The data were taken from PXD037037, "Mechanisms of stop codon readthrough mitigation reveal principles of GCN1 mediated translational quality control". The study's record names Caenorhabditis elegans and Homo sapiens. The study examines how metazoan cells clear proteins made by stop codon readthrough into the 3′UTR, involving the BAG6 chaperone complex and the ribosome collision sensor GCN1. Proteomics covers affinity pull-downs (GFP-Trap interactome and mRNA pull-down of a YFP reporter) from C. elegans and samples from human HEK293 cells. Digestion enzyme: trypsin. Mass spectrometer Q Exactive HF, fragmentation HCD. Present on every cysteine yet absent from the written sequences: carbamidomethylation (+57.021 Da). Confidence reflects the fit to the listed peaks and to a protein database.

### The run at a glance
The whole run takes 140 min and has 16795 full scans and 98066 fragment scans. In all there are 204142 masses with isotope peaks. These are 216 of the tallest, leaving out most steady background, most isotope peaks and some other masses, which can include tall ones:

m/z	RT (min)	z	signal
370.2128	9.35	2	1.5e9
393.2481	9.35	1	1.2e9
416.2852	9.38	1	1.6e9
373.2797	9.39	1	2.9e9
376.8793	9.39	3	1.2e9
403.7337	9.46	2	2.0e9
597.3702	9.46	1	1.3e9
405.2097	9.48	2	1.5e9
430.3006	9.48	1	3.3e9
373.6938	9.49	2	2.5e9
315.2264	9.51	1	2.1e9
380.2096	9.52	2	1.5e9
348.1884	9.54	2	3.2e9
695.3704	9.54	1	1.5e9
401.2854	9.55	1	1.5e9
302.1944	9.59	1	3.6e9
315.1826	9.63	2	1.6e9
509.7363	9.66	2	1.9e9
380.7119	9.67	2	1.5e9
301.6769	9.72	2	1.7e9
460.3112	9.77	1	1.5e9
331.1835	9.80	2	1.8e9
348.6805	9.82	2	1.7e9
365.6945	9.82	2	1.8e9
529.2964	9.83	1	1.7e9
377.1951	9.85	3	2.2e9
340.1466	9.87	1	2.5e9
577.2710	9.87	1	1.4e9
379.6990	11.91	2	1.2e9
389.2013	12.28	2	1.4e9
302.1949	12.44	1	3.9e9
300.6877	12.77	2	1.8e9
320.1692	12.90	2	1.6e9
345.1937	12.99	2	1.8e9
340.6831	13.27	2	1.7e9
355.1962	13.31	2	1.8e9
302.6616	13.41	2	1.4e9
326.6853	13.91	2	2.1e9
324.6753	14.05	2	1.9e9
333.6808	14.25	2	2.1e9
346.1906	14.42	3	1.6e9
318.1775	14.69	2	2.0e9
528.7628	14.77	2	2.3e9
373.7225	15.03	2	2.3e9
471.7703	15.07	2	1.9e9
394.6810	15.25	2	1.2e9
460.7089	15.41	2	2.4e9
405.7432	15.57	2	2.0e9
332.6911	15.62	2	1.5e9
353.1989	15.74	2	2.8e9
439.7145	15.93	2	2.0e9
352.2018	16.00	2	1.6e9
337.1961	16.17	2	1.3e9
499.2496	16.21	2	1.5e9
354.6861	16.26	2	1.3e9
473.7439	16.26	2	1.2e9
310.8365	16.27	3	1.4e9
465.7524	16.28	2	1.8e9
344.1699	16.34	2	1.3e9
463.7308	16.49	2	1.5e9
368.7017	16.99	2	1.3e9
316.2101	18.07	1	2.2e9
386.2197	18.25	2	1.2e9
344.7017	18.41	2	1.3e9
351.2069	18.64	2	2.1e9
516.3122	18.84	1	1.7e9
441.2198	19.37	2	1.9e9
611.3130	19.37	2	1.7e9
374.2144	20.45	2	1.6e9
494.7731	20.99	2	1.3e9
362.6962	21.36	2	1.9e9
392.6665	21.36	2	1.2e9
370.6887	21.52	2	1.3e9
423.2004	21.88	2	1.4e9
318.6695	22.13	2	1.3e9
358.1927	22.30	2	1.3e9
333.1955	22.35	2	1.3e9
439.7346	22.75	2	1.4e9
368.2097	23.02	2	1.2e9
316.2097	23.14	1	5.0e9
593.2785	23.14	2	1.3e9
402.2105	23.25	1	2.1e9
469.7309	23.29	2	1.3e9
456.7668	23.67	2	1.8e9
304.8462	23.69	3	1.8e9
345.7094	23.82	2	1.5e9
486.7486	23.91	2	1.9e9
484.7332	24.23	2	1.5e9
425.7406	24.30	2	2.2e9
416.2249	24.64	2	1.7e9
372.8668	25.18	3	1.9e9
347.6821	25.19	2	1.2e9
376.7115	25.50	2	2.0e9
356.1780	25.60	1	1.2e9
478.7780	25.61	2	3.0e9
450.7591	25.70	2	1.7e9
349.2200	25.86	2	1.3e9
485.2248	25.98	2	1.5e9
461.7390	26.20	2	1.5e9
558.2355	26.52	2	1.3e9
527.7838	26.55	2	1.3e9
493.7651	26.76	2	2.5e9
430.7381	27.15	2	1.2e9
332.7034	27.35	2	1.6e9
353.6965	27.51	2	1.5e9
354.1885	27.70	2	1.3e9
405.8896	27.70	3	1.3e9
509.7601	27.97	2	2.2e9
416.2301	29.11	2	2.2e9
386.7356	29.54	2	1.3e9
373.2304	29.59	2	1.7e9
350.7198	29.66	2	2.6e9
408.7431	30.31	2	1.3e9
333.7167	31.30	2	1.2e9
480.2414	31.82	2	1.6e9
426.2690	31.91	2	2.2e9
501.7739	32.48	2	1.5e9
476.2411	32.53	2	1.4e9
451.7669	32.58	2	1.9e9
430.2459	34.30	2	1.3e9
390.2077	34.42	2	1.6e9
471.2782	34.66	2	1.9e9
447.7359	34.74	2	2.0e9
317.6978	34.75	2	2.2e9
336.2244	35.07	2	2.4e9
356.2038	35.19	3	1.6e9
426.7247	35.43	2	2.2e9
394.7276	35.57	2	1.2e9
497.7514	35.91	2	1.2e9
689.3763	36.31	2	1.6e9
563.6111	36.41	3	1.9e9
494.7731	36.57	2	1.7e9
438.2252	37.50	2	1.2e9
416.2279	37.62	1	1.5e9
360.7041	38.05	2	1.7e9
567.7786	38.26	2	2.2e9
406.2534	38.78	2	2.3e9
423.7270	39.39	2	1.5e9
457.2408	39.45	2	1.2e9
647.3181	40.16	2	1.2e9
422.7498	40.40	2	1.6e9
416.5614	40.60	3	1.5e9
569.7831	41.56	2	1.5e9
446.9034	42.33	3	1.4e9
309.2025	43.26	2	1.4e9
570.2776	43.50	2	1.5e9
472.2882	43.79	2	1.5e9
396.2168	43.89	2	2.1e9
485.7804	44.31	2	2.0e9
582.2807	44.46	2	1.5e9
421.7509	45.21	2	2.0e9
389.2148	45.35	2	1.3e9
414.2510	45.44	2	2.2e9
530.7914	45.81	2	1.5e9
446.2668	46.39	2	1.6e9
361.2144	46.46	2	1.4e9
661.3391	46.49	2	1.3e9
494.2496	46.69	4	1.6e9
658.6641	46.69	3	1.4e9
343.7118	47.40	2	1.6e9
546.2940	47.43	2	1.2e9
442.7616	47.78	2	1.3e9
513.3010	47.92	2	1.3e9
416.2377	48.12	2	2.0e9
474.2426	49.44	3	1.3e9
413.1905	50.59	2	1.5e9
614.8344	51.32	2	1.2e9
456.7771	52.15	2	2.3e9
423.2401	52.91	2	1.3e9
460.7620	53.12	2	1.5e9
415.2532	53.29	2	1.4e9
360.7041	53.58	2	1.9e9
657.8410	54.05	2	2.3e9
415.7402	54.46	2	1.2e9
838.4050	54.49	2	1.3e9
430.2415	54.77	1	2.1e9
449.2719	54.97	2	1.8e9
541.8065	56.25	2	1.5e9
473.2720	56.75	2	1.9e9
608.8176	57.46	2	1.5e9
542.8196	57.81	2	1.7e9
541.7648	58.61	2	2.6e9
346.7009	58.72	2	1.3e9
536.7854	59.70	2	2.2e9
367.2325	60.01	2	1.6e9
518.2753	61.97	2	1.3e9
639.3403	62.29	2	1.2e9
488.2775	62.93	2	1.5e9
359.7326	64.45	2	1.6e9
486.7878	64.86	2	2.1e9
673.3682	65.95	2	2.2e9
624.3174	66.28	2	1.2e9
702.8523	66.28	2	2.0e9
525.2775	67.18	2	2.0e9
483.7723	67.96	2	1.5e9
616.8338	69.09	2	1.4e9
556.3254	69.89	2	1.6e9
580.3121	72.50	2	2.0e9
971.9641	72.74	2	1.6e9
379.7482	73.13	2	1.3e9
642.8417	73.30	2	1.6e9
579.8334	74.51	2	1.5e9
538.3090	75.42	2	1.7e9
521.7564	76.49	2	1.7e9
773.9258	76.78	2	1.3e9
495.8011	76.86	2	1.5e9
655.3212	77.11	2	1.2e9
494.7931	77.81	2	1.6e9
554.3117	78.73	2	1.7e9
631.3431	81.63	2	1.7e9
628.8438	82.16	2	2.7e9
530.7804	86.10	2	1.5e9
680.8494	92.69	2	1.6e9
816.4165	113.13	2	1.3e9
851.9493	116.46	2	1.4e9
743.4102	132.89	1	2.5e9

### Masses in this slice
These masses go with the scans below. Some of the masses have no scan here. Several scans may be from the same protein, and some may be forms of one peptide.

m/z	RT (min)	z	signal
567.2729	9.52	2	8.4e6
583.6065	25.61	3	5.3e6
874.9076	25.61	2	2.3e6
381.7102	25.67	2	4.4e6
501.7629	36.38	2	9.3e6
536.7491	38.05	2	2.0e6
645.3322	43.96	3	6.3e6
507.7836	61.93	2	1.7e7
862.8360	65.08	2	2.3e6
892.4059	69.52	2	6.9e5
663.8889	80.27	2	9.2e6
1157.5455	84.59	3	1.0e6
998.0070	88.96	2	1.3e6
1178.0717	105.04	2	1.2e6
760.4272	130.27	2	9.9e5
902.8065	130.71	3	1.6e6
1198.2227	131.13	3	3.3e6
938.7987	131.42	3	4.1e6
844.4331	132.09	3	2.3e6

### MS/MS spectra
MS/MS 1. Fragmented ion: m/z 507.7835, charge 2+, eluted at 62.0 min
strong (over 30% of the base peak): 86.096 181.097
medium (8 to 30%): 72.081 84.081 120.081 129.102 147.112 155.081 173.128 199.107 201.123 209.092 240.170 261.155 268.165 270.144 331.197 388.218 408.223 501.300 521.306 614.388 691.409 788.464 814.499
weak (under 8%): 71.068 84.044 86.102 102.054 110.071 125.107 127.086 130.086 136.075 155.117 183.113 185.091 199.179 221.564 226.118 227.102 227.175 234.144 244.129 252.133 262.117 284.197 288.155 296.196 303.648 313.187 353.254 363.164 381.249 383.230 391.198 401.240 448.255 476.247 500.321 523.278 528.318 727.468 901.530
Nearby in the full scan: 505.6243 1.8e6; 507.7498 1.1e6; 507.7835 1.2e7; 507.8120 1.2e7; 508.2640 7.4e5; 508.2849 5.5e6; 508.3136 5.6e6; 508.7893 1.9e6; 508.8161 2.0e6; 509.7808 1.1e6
Top hit: EPPGLIFNK (near certain, 99%)
From: Surfeit locus protein 6 (SURF6, O75683, Homo sapiens)
Annotation: 147.112 -> y1; 261.155 -> y2; 408.223 -> y3; 521.306 -> y4; 691.409 -> y6; 788.464 -> y7; 227.102 -> b2; 129.102 -> y1-H2O; 130.086 -> y1-NH3; 244.129 -> y2-NH3; 391.198 -> y3-NH3; 209.092 -> b2-H2O; 363.164 -> b4-H2O; 476.247 -> b5-H2O; 102.054 -> a1; 199.107 -> a2; 127.086 -> int PG-CO; 155.081 -> int PG; 199.179 -> int LI-CO; 227.175 -> int LI; 252.133 -> int PPG; 262.117 -> int FN; 268.165 -> int PGL; 284.197 -> int GLI; 381.249 -> int PGLI; 528.318 -> int PGLIF; 84.044 -> E-H2O immonium; 84.081 -> K-NH3 immonium; 86.096 -> L/I immonium; 120.081 -> F immonium
Likely also present: LSSLIIGPSK [z=2] - 201.123 -> b2; 234.144 -> y2; 288.155 -> b3; 331.197 -> y3; 388.218 -> y4; 401.240 -> b4; 501.300 -> y5; 614.388 -> y6; 727.468 -> y7; 814.499 -> y8; 901.530 -> y9

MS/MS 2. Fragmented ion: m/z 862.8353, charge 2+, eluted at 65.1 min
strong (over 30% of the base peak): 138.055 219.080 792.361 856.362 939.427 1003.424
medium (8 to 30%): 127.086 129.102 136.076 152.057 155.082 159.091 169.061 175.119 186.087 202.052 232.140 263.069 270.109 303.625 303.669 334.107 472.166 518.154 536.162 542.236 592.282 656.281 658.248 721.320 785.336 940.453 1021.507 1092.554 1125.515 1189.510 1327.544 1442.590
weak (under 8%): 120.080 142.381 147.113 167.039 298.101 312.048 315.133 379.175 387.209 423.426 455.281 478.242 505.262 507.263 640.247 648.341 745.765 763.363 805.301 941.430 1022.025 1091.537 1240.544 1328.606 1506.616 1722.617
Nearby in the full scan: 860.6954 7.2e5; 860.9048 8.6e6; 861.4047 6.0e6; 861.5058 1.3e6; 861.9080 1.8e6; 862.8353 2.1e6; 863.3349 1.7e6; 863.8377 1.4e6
Top hit: AM[+15.9949]DSDWFAENYM[+15.9949]GR (near certain, 99%)
From: Trifunctional enzyme subunit beta, mitochondrial (HADHB, P55084, Homo sapiens)
Annotation: 175.119 -> y1; 232.140 -> y2; 379.175 -> y3; 542.236 -> y4; 656.281 -> y5; 856.362 -> y7; 1003.424 -> y8; 1189.510 -> y9; 219.080 -> b2; 334.107 -> b3; 536.162 -> b5; 478.242 -> y4-CH4SO; 592.282 -> y5-CH4SO; 792.361 -> y7-CH4SO; 939.427 -> y8-CH4SO; 1125.515 -> y9-CH4SO; 1240.544 -> y10-CH4SO; 1442.590 -> y12-CH4SO; 155.082 -> b2-CH4SO; 270.109 -> b3-CH4SO; 472.166 -> b5-CH4SO; 518.154 -> b5-H2O; 658.248 -> b6-CH4SO; 315.133 -> int AEN; 120.080 -> F immonium; 136.076 -> Y immonium; 159.091 -> W immonium

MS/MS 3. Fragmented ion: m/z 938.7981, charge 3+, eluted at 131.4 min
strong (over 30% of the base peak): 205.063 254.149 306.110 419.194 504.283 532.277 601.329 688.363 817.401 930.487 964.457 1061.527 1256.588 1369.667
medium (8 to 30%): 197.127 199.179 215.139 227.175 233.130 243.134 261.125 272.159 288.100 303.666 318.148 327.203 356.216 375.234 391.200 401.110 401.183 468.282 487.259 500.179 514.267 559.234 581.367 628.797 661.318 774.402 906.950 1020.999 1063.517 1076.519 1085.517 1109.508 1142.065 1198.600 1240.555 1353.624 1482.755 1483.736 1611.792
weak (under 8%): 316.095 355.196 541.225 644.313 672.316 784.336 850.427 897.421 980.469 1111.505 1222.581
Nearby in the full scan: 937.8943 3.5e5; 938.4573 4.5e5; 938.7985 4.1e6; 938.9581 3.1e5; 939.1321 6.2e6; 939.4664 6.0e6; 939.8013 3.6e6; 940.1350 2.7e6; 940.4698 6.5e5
Top hit: ITGM[+15.9949]LLEIDNSELLYM[+31.9898]LESPESLR (toss-up, 45%); else another sequence or form (toss-up, 55%)
From: Polyadenylate-binding protein 3 (PABPC3, Q9H361, Homo sapiens), if the peptide is right
Annotation: 375.234 -> y3; 504.283 -> y4; 601.329 -> y5; 688.363 -> y6; 817.401 -> y7; 930.487 -> y8; 1256.588 -> y10; 628.797 -> y10^2+; 1369.667 -> y11; 1482.755 -> y12; 1611.792 -> y13; 906.950 -> y15^2+; 964.457 -> y16^2+; 1020.999 -> y17^2+; 1085.517 -> y18^2+; 1142.065 -> y19^2+; 1198.600 -> y20^2+; 215.139 -> b2; 272.159 -> b3; 419.194 -> b4; 532.277 -> b5; 774.402 -> b7; 487.259 -> y4-NH3; 1076.519 -> y18-H2O^2+; 197.127 -> b2-H2O; 254.149 -> b3-H2O; 355.196 -> b4-CH4SO; 401.183 -> b4-H2O; 468.282 -> b5-CH4SO; 514.267 -> b5-H2O; 581.367 -> b6-CH4SO; 391.200 -> a4; 199.179 -> int LL-CO; 205.063 -> int GM[+15.9949]; 227.175 -> int LL; 233.130 -> int M[+15.9949]L-CO; 243.134 -> int LE; 261.125 -> int M[+15.9949]L; 288.100 -> int TGM[+15.9949]-H2O; 306.110 -> int TGM[+15.9949]; 318.148 -> int GM[+15.9949]L; 356.216 -> int LLE

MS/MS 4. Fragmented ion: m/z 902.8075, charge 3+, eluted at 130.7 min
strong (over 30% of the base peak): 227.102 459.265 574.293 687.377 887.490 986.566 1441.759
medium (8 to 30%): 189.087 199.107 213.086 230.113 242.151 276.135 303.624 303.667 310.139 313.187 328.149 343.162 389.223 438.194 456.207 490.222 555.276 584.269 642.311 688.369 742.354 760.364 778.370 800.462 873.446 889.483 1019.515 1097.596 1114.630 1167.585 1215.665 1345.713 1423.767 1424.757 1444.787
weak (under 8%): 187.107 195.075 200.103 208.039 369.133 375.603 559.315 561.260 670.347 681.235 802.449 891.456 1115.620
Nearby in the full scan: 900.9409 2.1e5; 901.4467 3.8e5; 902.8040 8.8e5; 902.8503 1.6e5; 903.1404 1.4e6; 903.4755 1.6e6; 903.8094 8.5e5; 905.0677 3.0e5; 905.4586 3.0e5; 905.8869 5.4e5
Top hit: STATFAQALQFVPETQVSLLDNGLR (near certain, 99%)
From: Cytochrome b-c1 complex subunit 1, mitochondrial (UQCRC1, P31930, Homo sapiens)
Annotation: 459.265 -> y4; 574.293 -> y5; 687.377 -> y6; 800.462 -> y7; 887.490 -> y8; 986.566 -> y9; 1114.630 -> y10; 1215.665 -> y11; 1441.759 -> y13; 189.087 -> b2; 778.370 -> b8; 891.456 -> b9; 1019.515 -> b10; 670.347 -> y6-NH3; 1097.596 -> y10-NH3; 343.162 -> b4-H2O; 561.260 -> b6-H2O; 760.364 -> b8-H2O; 873.446 -> b9-H2O; 187.107 -> int VS; 199.107 -> int PE-CO; 200.103 -> int AQ; 227.102 -> int PE; 230.113 -> int TQ; 242.151 -> int LQ; 276.135 -> int QF; 310.139 -> int PET-H2O; 313.187 -> int QAL; 328.149 -> int PET; 456.207 -> int PETQ; 555.276 -> int PETQV; 642.311 -> int PETQVS

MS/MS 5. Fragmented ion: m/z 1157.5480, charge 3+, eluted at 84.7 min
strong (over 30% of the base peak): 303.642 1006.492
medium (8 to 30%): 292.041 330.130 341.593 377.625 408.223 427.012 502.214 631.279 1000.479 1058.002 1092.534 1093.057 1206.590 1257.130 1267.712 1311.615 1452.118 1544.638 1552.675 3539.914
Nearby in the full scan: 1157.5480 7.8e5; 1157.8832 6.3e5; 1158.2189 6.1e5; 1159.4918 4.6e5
Top hit: AEEATEAQEVVEATPEGACTEPREPPGLIFNK isolated at M+1 (toss-up, 55%); else another sequence or form (toss-up, 45%)
From: Surfeit locus protein 6 (SURF6, O75683, Homo sapiens), if the peptide is right
Annotation: 408.223 -> y3; 1267.712 -> y11; 1006.492 -> y18^2+; 1092.534 -> y20^2+; 1206.590 -> y22^2+; 330.130 -> b3; 502.214 -> b5

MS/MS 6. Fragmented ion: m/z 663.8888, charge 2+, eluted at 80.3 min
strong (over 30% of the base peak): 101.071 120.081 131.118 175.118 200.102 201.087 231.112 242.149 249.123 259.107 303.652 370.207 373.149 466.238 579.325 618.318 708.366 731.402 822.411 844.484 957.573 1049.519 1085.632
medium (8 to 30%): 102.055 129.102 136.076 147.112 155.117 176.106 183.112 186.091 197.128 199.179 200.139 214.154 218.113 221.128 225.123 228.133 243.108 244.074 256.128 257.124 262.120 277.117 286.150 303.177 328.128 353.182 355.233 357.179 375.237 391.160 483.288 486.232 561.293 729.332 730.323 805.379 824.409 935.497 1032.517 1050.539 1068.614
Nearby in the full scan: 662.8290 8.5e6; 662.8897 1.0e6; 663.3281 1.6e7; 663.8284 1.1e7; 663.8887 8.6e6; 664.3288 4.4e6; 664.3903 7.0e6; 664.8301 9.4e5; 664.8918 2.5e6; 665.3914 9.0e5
Top hit: LQQLLLGGELSR (near certain, 99%)
From: Zinc finger CCHC domain-containing protein 12 (ZCCHC12, Q6PEW1, Homo sapiens)
Annotation: 175.118 -> y1; 375.237 -> y3; 561.293 -> y5; 618.318 -> y6; 731.402 -> y7; 844.484 -> y8; 957.573 -> y9; 1085.632 -> y10; 242.149 -> b2; 370.207 -> b3; 483.288 -> b4; 1068.614 -> y10-NH3; 225.123 -> b2-NH3; 353.182 -> b3-NH3; 214.154 -> a2; 228.133 -> int LGG; 355.233 -> int QLL; 357.179 -> int LGGE; 101.071 -> Q immonium; 102.055 -> E immonium

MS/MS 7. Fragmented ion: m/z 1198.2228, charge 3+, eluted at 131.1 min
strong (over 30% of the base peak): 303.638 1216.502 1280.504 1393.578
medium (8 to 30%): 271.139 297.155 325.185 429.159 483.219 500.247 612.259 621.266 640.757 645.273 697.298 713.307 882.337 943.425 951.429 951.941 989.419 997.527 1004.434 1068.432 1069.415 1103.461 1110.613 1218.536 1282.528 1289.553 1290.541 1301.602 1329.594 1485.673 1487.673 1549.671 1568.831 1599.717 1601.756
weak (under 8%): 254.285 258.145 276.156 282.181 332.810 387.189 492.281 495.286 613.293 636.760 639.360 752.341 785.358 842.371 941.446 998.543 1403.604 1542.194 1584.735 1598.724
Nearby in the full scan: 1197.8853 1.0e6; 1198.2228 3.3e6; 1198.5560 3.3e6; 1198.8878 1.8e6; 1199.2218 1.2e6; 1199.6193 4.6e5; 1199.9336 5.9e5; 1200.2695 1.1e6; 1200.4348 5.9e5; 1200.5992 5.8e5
Top hit: VVPAQGEETFENWLTQVNGVLPDWNM[+15.9949]SEEEK isolated at M+1 (likely, 75%); else VVPAQGEETFENWLTQVN[+0.9840]GVLPDWNM[+15.9949]SEEEK (long shot, 10%)
Either deamidation, or the instrument picked a heavier isotope.
From: Zinc finger CCHC domain-containing protein 12 (ZCCHC12, Q6PEW1, Homo sapiens)
Annotation under the best match: 276.156 -> y2; 621.266 -> y5; 882.337 -> y7; 1068.432 -> y8; 1280.504 -> y10; 640.757 -> y10^2+; 1393.578 -> y11; 697.298 -> y11^2+; 1549.671 -> y13; 495.286 -> b5; 1301.602 -> b12; 1487.673 -> b13; 258.145 -> y2-H2O; 387.189 -> y3-H2O; 1004.434 -> y8-CH4SO; 1216.502 -> y10-CH4SO; 1329.594 -> y11-CH4SO; 1485.673 -> y13-CH4SO; 1599.717 -> y14-CH4SO; 271.139 -> int VNG; 297.155 -> int PAQ; 483.219 -> int PAQGE; 612.259 -> int PAQGEE

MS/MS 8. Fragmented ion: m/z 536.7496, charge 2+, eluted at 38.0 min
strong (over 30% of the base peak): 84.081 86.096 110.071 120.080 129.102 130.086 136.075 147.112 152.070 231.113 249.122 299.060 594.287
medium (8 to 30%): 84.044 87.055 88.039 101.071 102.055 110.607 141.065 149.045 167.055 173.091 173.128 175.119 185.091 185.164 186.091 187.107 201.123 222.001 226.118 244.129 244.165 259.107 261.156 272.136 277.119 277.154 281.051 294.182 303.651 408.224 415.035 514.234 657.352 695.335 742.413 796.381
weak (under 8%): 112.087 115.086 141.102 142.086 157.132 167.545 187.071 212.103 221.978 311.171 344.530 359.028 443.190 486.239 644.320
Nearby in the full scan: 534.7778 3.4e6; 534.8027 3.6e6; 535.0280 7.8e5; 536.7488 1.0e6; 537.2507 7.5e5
Top hit: EFTTGENFK (near certain, 99%)
From: Sulfhydryl oxidase 2 (QSOX2, Q6ZRP7, Homo sapiens)
Annotation: 147.112 -> y1; 294.182 -> y2; 408.224 -> y3; 594.287 -> y5; 695.335 -> y6; 796.381 -> y7; 277.119 -> b2; 129.102 -> y1-H2O; 130.086 -> y1-NH3; 277.154 -> y2-NH3; 259.107 -> b2-H2O; 102.055 -> a1; 249.122 -> a2; 84.044 -> E-H2O immonium; 84.081 -> K-NH3 immonium; 87.055 -> N immonium; 120.080 -> F immonium

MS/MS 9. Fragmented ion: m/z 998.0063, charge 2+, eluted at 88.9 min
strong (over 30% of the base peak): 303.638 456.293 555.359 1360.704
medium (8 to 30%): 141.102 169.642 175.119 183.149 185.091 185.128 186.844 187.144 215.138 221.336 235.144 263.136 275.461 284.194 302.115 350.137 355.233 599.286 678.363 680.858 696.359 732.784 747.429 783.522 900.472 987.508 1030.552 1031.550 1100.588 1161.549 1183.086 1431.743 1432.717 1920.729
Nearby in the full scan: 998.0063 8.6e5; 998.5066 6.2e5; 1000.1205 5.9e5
Top hit: TLTTM[+15.9949]APYLSTEDVPLAR (near certain, 99%)
From: Importin-4 (IPO4, Q8TEX9, Homo sapiens)
Annotation: 175.119 -> y1; 456.293 -> y4; 555.359 -> y5; 900.472 -> y8; 987.508 -> y9; 1100.588 -> y10; 1360.704 -> y12; 680.858 -> y12^2+; 1431.743 -> y13; 215.138 -> b2; 187.144 -> a2; 185.128 -> int LA; 350.137 -> int TTM[+15.9949]

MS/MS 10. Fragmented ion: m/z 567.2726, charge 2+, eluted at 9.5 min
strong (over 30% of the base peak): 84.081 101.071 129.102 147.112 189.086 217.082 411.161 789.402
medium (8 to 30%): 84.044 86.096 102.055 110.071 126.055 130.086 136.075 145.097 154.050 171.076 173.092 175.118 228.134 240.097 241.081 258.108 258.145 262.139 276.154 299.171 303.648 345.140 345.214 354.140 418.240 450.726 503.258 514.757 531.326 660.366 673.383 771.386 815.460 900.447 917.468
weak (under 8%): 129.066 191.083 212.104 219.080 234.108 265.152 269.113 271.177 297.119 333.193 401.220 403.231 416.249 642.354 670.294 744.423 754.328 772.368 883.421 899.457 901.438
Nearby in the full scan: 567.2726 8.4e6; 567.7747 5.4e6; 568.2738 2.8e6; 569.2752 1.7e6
Top hit: SEQEELRDK (near certain, 99%)
From: Protein KRI1 homolog (KRI1, Q8N9T8, Homo sapiens)
Annotation: 147.112 -> y1; 262.139 -> y2; 418.240 -> y3; 531.326 -> y4; 660.366 -> y5; 789.402 -> y6; 917.468 -> y7; 217.082 -> b2; 345.140 -> b3; 129.102 -> y1-H2O; 130.086 -> y1-NH3; 642.354 -> y5-H2O; 899.457 -> y7-H2O; 900.447 -> y7-NH3; 450.726 -> y7-NH3^2+; 514.757 -> y8-H2O^2+; 189.086 -> a2; 240.097 -> int EQ-H2O; 258.108 -> int EQ; 84.044 -> E-H2O immonium; 84.081 -> K-NH3 immonium; 86.096 -> L/I immonium; 101.071 -> Q immonium; 102.055 -> E immonium

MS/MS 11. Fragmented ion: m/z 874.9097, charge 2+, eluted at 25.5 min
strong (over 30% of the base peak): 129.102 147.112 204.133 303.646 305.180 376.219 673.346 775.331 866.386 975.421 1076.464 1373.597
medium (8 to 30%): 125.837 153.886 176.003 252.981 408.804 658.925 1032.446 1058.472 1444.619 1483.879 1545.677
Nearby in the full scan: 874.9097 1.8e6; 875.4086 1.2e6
Top hit: SLCREEAETPAEATGK (very likely, 90%)
From: Protein KRI1 homolog (KRI1, Q8N9T8, Homo sapiens)
Annotation: 147.112 -> y1; 204.133 -> y2; 305.180 -> y3; 376.219 -> y4; 673.346 -> y7; 775.331 -> b6; 975.421 -> b8; 1076.464 -> b9; 1373.597 -> b12; 1444.619 -> b13; 1545.677 -> b14; 129.102 -> y1-H2O; 1058.472 -> b9-H2O; 866.386 -> p-NH3^2+

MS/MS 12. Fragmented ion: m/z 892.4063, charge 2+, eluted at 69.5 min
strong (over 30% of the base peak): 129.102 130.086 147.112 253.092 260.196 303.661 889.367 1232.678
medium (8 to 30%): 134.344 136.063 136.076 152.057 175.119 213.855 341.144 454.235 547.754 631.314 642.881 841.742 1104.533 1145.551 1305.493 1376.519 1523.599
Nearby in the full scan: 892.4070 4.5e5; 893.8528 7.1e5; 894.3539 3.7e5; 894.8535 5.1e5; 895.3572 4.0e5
Top hit: MVREEEDWDDAFIK isolated at M+1 (very likely, 90%)
From: Zinc finger CCHC domain-containing protein 12 (ZCCHC12, Q6PEW1, Homo sapiens)
Annotation: 147.112 -> y1; 260.196 -> y2; 889.367 -> b7; 1305.493 -> b10; 1376.519 -> b11; 1523.599 -> b12; 129.102 -> y1-H2O; 130.086 -> y1-NH3

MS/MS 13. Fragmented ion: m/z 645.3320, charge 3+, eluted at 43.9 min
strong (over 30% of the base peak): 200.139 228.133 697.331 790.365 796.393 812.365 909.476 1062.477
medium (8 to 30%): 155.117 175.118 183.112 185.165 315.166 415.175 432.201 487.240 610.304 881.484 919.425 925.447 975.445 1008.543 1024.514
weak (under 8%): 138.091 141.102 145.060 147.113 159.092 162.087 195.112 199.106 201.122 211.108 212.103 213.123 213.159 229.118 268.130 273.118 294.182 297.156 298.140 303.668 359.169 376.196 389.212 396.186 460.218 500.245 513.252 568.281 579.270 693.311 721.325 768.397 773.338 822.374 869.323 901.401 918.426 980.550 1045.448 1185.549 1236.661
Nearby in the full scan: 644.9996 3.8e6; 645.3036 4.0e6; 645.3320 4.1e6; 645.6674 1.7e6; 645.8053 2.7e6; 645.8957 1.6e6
Top hit: ARPQDEVLVIDSPHNSR isolated at M+1 (near certain, 99%)
From: Zinc finger CCHC domain-containing protein 12 (ZCCHC12, Q6PEW1, Homo sapiens)
Annotation: 175.118 -> y1; 376.196 -> y3; 513.252 -> y4; 610.304 -> y5; 812.365 -> y7; 925.447 -> y8; 1024.514 -> y9; 568.281 -> b5; 697.331 -> b6; 796.393 -> b7; 909.476 -> b8; 1008.543 -> b9; 1236.661 -> b11; 359.169 -> y3-NH3; 768.397 -> a7; 881.484 -> a8; 980.550 -> a9

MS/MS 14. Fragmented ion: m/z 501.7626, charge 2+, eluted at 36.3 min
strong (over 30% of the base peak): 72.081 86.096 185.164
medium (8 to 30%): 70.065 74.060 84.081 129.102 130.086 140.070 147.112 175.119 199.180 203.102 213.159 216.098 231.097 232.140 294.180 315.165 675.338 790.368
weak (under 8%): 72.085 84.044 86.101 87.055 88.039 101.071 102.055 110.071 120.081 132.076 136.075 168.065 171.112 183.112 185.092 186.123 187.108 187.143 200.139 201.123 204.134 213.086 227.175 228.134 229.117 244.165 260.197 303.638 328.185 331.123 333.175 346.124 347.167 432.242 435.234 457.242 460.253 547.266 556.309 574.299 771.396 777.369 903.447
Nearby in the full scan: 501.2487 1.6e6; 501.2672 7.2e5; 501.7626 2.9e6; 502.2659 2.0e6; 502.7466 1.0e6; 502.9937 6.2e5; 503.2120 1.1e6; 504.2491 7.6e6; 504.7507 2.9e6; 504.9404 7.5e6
Top hit: LVDLDQSGR (very likely, 95%)
From: Protein kinase domain-containing protein (sel-15, A0A679L8N8, Caenorhabditis elegans)
Annotation: 175.119 -> y1; 232.140 -> y2; 675.338 -> y6; 790.368 -> y7; 213.159 -> b2; 328.185 -> b3; 771.396 -> b7; 185.164 -> a2; 201.123 -> int DL-CO; 216.098 -> int QS; 229.117 -> int DL; 331.123 -> int DQS; 72.081 -> V immonium; 84.044 -> Q-NH3 immonium; 86.096 -> L/I immonium; 88.039 -> D immonium; 101.071 -> Q immonium

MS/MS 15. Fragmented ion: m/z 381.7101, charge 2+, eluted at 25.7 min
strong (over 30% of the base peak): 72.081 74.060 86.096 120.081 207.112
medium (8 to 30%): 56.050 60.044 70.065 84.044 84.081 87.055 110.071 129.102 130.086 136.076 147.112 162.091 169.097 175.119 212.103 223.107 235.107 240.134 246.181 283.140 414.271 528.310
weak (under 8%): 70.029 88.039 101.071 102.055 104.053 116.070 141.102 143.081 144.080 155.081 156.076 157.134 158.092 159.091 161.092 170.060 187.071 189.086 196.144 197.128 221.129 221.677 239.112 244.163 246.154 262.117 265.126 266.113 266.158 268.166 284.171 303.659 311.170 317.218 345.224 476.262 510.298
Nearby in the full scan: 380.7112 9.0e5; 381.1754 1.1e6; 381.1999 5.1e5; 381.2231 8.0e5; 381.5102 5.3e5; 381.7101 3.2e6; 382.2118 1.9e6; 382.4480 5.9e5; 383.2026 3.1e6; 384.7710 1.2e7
Top hit: SFNPAVK (near certain, 98%)
From: FMR1-interacting protein NUFIP1 (NUFIP1, Q9UHK0, Homo sapiens)
Annotation: 147.112 -> y1; 246.181 -> y2; 317.218 -> y3; 414.271 -> y4; 528.310 -> y5; 235.107 -> b2; 129.102 -> y1-H2O; 130.086 -> y1-NH3; 60.044 -> a1; 207.112 -> a2; 141.102 -> int PA-CO; 169.097 -> int PA; 212.103 -> int NP; 262.117 -> int FN; 268.166 -> int PAV; 283.140 -> int NPA; 70.065 -> P immonium; 72.081 -> V immonium; 84.081 -> K-NH3 immonium; 87.055 -> N immonium; 120.081 -> F immonium

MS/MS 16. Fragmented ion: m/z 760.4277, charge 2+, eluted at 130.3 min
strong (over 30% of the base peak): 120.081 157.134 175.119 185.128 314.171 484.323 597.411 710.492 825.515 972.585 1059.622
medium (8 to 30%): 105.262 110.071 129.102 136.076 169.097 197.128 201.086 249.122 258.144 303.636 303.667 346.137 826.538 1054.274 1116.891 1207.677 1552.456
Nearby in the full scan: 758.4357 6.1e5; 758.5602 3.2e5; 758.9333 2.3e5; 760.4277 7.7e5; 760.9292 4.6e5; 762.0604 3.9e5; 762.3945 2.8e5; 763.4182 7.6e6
Top hit: IAEFSFDLLPVIR (near certain, 99%)
From: Little elongation complex subunit 1 (ICE1, Q9Y2F5, Homo sapiens)
Annotation: 175.119 -> y1; 484.323 -> y4; 597.411 -> y5; 710.492 -> y6; 825.515 -> y7; 972.585 -> y8; 1059.622 -> y9; 185.128 -> b2; 314.171 -> b3; 157.134 -> a2; 197.128 -> int PV; 201.086 -> int AE; 120.081 -> F immonium

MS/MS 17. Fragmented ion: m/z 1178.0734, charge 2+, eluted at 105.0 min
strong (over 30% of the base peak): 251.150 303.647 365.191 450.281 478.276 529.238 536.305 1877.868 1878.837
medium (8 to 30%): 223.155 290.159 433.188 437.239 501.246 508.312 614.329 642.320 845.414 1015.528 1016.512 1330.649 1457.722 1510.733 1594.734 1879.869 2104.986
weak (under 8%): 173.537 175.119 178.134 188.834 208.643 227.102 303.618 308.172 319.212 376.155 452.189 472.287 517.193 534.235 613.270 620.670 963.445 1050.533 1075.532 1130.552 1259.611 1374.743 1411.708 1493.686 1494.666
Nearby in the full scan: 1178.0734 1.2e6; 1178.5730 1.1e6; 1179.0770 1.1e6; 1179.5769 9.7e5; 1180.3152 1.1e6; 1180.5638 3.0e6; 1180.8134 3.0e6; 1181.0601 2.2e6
Top hit: not identified

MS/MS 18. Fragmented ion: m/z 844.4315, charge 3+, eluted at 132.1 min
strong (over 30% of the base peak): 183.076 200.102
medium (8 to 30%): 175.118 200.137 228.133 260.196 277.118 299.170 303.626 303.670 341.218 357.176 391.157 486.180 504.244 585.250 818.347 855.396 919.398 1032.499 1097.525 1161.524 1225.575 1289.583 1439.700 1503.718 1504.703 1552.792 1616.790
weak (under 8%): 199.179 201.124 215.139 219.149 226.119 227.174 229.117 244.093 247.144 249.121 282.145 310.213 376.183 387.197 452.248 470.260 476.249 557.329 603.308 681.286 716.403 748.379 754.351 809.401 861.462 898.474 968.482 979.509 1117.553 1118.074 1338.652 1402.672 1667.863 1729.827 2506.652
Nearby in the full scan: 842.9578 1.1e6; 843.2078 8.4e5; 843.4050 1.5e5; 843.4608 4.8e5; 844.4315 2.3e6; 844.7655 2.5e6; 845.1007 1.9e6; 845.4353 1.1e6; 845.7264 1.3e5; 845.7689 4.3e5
Top hit: AQVFENLIITLQELTHTEM[+15.9949]ER (near certain, 99%)
From: Zinc finger CCHC domain-containing protein 12 (ZCCHC12, Q6PEW1, Homo sapiens)
Annotation: 175.118 -> y1; 681.286 -> y5; 818.347 -> y6; 919.398 -> y7; 1161.524 -> y9; 1289.583 -> y10; 1402.672 -> y11; 1503.718 -> y12; 1616.790 -> y13; 200.102 -> b2; 299.170 -> b3; 387.197 -> y3-CH4SO; 754.351 -> y6-CH4SO; 855.396 -> y7-CH4SO; 968.482 -> y8-CH4SO; 1097.525 -> y9-CH4SO; 1225.575 -> y10-CH4SO; 1552.792 -> y13-CH4SO; 183.076 -> b2-NH3; 282.145 -> b3-NH3; 898.474 -> b8-NH3; 199.179 -> int LI-CO; 215.139 -> int IT; 219.149 -> int VF-CO; 227.174 -> int LI; 228.133 -> int QV; 244.093 -> int EN; 247.144 -> int VF; 249.121 -> int FE-CO; 277.118 -> int FE; 341.218 -> int NLI; 357.176 -> int ENL; 470.260 -> int ENLI; 504.244 -> int QVFE

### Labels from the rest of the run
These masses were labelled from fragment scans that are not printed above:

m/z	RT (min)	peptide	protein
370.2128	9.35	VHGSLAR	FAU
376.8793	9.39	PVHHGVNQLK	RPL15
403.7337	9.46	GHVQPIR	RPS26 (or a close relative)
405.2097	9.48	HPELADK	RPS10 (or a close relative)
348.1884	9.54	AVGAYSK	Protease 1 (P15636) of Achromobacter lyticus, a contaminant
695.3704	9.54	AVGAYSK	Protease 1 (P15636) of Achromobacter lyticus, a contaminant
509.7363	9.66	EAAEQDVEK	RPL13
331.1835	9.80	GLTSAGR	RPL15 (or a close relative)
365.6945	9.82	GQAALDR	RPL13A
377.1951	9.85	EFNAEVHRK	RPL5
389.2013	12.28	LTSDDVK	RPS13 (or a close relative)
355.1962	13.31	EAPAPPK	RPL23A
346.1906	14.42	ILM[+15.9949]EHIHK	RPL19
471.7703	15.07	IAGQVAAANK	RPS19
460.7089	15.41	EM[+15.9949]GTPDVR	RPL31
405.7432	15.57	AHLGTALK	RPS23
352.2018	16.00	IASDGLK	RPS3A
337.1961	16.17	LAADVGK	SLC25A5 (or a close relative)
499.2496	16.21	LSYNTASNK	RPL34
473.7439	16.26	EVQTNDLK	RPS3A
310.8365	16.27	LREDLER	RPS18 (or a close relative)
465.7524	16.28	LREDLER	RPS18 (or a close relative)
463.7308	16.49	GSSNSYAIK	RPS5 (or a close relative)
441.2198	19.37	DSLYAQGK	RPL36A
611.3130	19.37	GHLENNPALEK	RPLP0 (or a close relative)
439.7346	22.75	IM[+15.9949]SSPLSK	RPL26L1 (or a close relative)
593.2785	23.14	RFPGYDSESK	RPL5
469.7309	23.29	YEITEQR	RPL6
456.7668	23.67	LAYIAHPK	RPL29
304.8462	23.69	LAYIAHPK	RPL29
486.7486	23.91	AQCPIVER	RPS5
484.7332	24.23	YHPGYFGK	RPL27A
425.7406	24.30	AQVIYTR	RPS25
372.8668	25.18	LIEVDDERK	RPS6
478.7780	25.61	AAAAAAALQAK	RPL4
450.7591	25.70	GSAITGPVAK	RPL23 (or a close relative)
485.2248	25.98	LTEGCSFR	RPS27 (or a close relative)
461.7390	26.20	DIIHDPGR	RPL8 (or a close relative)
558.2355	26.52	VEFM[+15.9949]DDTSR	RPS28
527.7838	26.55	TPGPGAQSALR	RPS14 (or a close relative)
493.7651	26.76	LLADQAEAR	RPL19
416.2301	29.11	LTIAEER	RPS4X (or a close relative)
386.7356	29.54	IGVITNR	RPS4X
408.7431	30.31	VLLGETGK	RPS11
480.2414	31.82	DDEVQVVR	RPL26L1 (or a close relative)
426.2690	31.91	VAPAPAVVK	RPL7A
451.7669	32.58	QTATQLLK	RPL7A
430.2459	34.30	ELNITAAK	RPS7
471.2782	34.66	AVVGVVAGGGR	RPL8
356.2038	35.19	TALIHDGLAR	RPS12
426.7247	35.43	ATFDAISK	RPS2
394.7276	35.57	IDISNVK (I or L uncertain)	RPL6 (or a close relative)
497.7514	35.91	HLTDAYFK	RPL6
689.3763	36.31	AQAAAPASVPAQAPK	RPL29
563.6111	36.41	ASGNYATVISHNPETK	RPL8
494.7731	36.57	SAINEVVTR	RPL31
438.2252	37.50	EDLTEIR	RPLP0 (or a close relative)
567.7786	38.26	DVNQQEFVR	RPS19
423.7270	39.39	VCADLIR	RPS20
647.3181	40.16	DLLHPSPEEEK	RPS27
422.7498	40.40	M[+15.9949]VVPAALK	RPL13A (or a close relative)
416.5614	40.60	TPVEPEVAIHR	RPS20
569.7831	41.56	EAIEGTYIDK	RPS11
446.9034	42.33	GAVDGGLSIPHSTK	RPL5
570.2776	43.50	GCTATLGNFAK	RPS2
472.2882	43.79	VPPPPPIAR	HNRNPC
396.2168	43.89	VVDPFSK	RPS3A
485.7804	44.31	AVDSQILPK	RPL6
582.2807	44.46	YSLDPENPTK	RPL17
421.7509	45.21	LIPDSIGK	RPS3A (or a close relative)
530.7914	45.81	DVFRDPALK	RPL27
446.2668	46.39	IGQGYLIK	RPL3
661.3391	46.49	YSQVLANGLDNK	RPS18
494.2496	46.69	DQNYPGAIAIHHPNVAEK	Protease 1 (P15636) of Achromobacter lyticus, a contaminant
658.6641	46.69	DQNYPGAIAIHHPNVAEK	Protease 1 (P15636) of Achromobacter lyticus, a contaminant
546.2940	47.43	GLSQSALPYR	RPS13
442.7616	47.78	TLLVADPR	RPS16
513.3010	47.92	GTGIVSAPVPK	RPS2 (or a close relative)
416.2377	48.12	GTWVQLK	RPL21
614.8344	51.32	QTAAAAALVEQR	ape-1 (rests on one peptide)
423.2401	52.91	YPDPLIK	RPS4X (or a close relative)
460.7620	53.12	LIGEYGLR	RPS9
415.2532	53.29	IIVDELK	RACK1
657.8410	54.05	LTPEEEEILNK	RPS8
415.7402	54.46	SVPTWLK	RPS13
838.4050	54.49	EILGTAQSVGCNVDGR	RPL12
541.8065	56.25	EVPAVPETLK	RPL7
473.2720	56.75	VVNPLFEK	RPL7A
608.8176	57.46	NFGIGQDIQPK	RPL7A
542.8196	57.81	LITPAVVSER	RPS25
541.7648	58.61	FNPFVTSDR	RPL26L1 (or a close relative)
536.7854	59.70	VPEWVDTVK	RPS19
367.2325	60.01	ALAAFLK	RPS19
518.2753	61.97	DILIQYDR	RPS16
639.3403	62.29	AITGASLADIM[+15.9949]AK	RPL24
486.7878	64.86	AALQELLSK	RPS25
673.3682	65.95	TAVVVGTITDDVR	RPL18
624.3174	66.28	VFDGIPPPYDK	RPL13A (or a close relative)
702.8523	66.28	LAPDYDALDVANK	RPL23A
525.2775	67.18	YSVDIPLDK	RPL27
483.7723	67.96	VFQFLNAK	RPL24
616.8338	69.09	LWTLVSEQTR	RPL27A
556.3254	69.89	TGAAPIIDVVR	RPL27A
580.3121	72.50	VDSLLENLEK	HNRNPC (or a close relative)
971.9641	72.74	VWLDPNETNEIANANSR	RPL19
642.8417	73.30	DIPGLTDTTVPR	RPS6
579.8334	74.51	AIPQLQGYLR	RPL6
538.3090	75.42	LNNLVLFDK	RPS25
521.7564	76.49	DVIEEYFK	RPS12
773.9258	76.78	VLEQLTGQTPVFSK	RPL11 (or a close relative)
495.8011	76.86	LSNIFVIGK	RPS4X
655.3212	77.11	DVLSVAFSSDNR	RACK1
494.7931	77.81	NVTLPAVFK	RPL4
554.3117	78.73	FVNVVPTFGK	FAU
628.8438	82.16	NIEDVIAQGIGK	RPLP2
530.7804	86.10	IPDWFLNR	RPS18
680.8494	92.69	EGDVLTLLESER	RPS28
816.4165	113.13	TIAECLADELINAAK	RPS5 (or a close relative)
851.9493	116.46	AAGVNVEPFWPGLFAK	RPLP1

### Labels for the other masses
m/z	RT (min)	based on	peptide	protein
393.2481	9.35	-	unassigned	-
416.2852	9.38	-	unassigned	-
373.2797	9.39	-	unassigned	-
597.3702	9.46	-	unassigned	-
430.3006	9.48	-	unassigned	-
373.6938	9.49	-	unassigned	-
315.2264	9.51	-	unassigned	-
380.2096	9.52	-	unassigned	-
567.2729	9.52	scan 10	SEQEELRDK	KRI1
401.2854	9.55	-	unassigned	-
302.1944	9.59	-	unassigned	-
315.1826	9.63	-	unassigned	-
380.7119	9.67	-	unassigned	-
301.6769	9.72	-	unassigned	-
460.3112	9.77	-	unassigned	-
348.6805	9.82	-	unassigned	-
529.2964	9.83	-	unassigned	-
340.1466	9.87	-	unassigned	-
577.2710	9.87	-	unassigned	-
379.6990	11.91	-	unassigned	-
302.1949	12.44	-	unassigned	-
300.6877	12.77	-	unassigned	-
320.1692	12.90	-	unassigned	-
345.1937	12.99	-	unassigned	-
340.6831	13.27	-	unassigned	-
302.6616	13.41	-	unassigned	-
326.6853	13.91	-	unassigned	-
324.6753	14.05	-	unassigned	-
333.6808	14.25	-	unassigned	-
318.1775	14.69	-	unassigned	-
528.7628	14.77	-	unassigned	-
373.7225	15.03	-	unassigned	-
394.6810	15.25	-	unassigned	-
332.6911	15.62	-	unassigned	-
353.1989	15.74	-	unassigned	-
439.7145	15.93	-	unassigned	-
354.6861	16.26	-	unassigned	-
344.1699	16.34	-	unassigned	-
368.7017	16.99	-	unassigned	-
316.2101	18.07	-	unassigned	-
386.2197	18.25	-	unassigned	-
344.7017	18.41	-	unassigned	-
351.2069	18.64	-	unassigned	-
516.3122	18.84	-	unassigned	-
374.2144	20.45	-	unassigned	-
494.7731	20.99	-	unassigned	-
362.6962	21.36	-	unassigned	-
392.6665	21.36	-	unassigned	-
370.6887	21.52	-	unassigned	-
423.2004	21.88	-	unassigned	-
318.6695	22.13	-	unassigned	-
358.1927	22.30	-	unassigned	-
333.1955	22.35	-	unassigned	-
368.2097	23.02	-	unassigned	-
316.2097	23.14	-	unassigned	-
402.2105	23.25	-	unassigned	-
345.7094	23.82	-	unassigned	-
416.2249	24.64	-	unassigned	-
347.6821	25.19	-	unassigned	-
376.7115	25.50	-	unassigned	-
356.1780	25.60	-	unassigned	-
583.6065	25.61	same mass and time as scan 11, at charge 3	SLCREEAETPAEATGK	KRI1
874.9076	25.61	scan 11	SLCREEAETPAEATGK	KRI1
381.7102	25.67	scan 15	SFNPAVK	NUFIP1
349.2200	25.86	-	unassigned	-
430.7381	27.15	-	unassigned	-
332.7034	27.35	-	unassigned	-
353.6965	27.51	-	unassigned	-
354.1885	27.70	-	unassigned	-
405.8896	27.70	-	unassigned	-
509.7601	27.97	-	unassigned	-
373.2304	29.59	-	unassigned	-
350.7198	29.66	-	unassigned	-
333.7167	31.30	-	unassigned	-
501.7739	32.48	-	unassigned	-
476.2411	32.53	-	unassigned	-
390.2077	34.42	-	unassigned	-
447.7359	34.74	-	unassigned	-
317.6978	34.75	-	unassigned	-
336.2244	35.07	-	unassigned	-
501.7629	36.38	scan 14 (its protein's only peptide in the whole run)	LVDLDQSGR	sel-15 (rests on one peptide)
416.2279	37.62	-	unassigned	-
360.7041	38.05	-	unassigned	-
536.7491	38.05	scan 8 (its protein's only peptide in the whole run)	EFTTGENFK	QSOX2 (rests on one peptide)
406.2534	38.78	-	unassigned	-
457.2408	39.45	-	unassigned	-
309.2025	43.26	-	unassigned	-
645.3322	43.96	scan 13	ARPQDEVLVIDSPHNSR isolated at M+1	ZCCHC12
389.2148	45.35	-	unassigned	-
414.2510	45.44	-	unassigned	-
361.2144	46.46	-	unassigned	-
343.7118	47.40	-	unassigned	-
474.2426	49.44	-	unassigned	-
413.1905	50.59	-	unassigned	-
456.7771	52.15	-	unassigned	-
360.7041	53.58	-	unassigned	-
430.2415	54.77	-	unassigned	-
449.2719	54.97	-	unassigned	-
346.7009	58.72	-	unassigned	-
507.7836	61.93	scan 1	EPPGLIFNK	SURF6
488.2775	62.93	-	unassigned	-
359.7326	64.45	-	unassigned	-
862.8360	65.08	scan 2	AM[+15.9949]DSDWFAENYM[+15.9949]GR	HADHB
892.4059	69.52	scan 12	MVREEEDWDDAFIK isolated at M+1	ZCCHC12
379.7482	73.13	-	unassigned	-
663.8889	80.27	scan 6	LQQLLLGGELSR	ZCCHC12
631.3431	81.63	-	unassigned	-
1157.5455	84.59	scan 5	AEEATEAQEVVEATPEGACTEPREPPGLIFNK isolated at M+1 (uncertain)	SURF6, if the peptide is right
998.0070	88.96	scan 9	TLTTM[+15.9949]APYLSTEDVPLAR	IPO4
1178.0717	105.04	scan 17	unassigned	-
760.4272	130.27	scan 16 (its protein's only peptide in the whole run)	IAEFSFDLLPVIR	ICE1 (rests on one peptide)
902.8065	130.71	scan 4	STATFAQALQFVPETQVSLLDNGLR	UQCRC1
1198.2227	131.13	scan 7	VVPAQGEETFENWLTQVNGVLPDWNM[+15.9949]SEEEK isolated at M+1 (uncertain)	ZCCHC12
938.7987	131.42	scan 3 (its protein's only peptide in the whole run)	ITGM[+15.9949]LLEIDNSELLYM[+31.9898]LESPESLR (only a guess)	PABPC3, if the peptide is right (rests on one peptide)
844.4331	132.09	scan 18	AQVFENLIITLQELTHTEM[+15.9949]ER	ZCCHC12
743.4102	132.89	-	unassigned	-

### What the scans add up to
- Scans 6, 7, 12, 13 and 18: 5 peptides of Zinc finger CCHC domain-containing protein 12 (ZCCHC12, Q6PEW1, Homo sapiens). These scans cover residues 52-82, 175-186, 215-228, 299-315 and 367-387 of its 402 residues.
- Scans 10 and 11: 2 peptides of Protein KRI1 homolog (KRI1, Q8N9T8, Homo sapiens). These scans cover residues 562-570 and 589-604 of its 703 residues.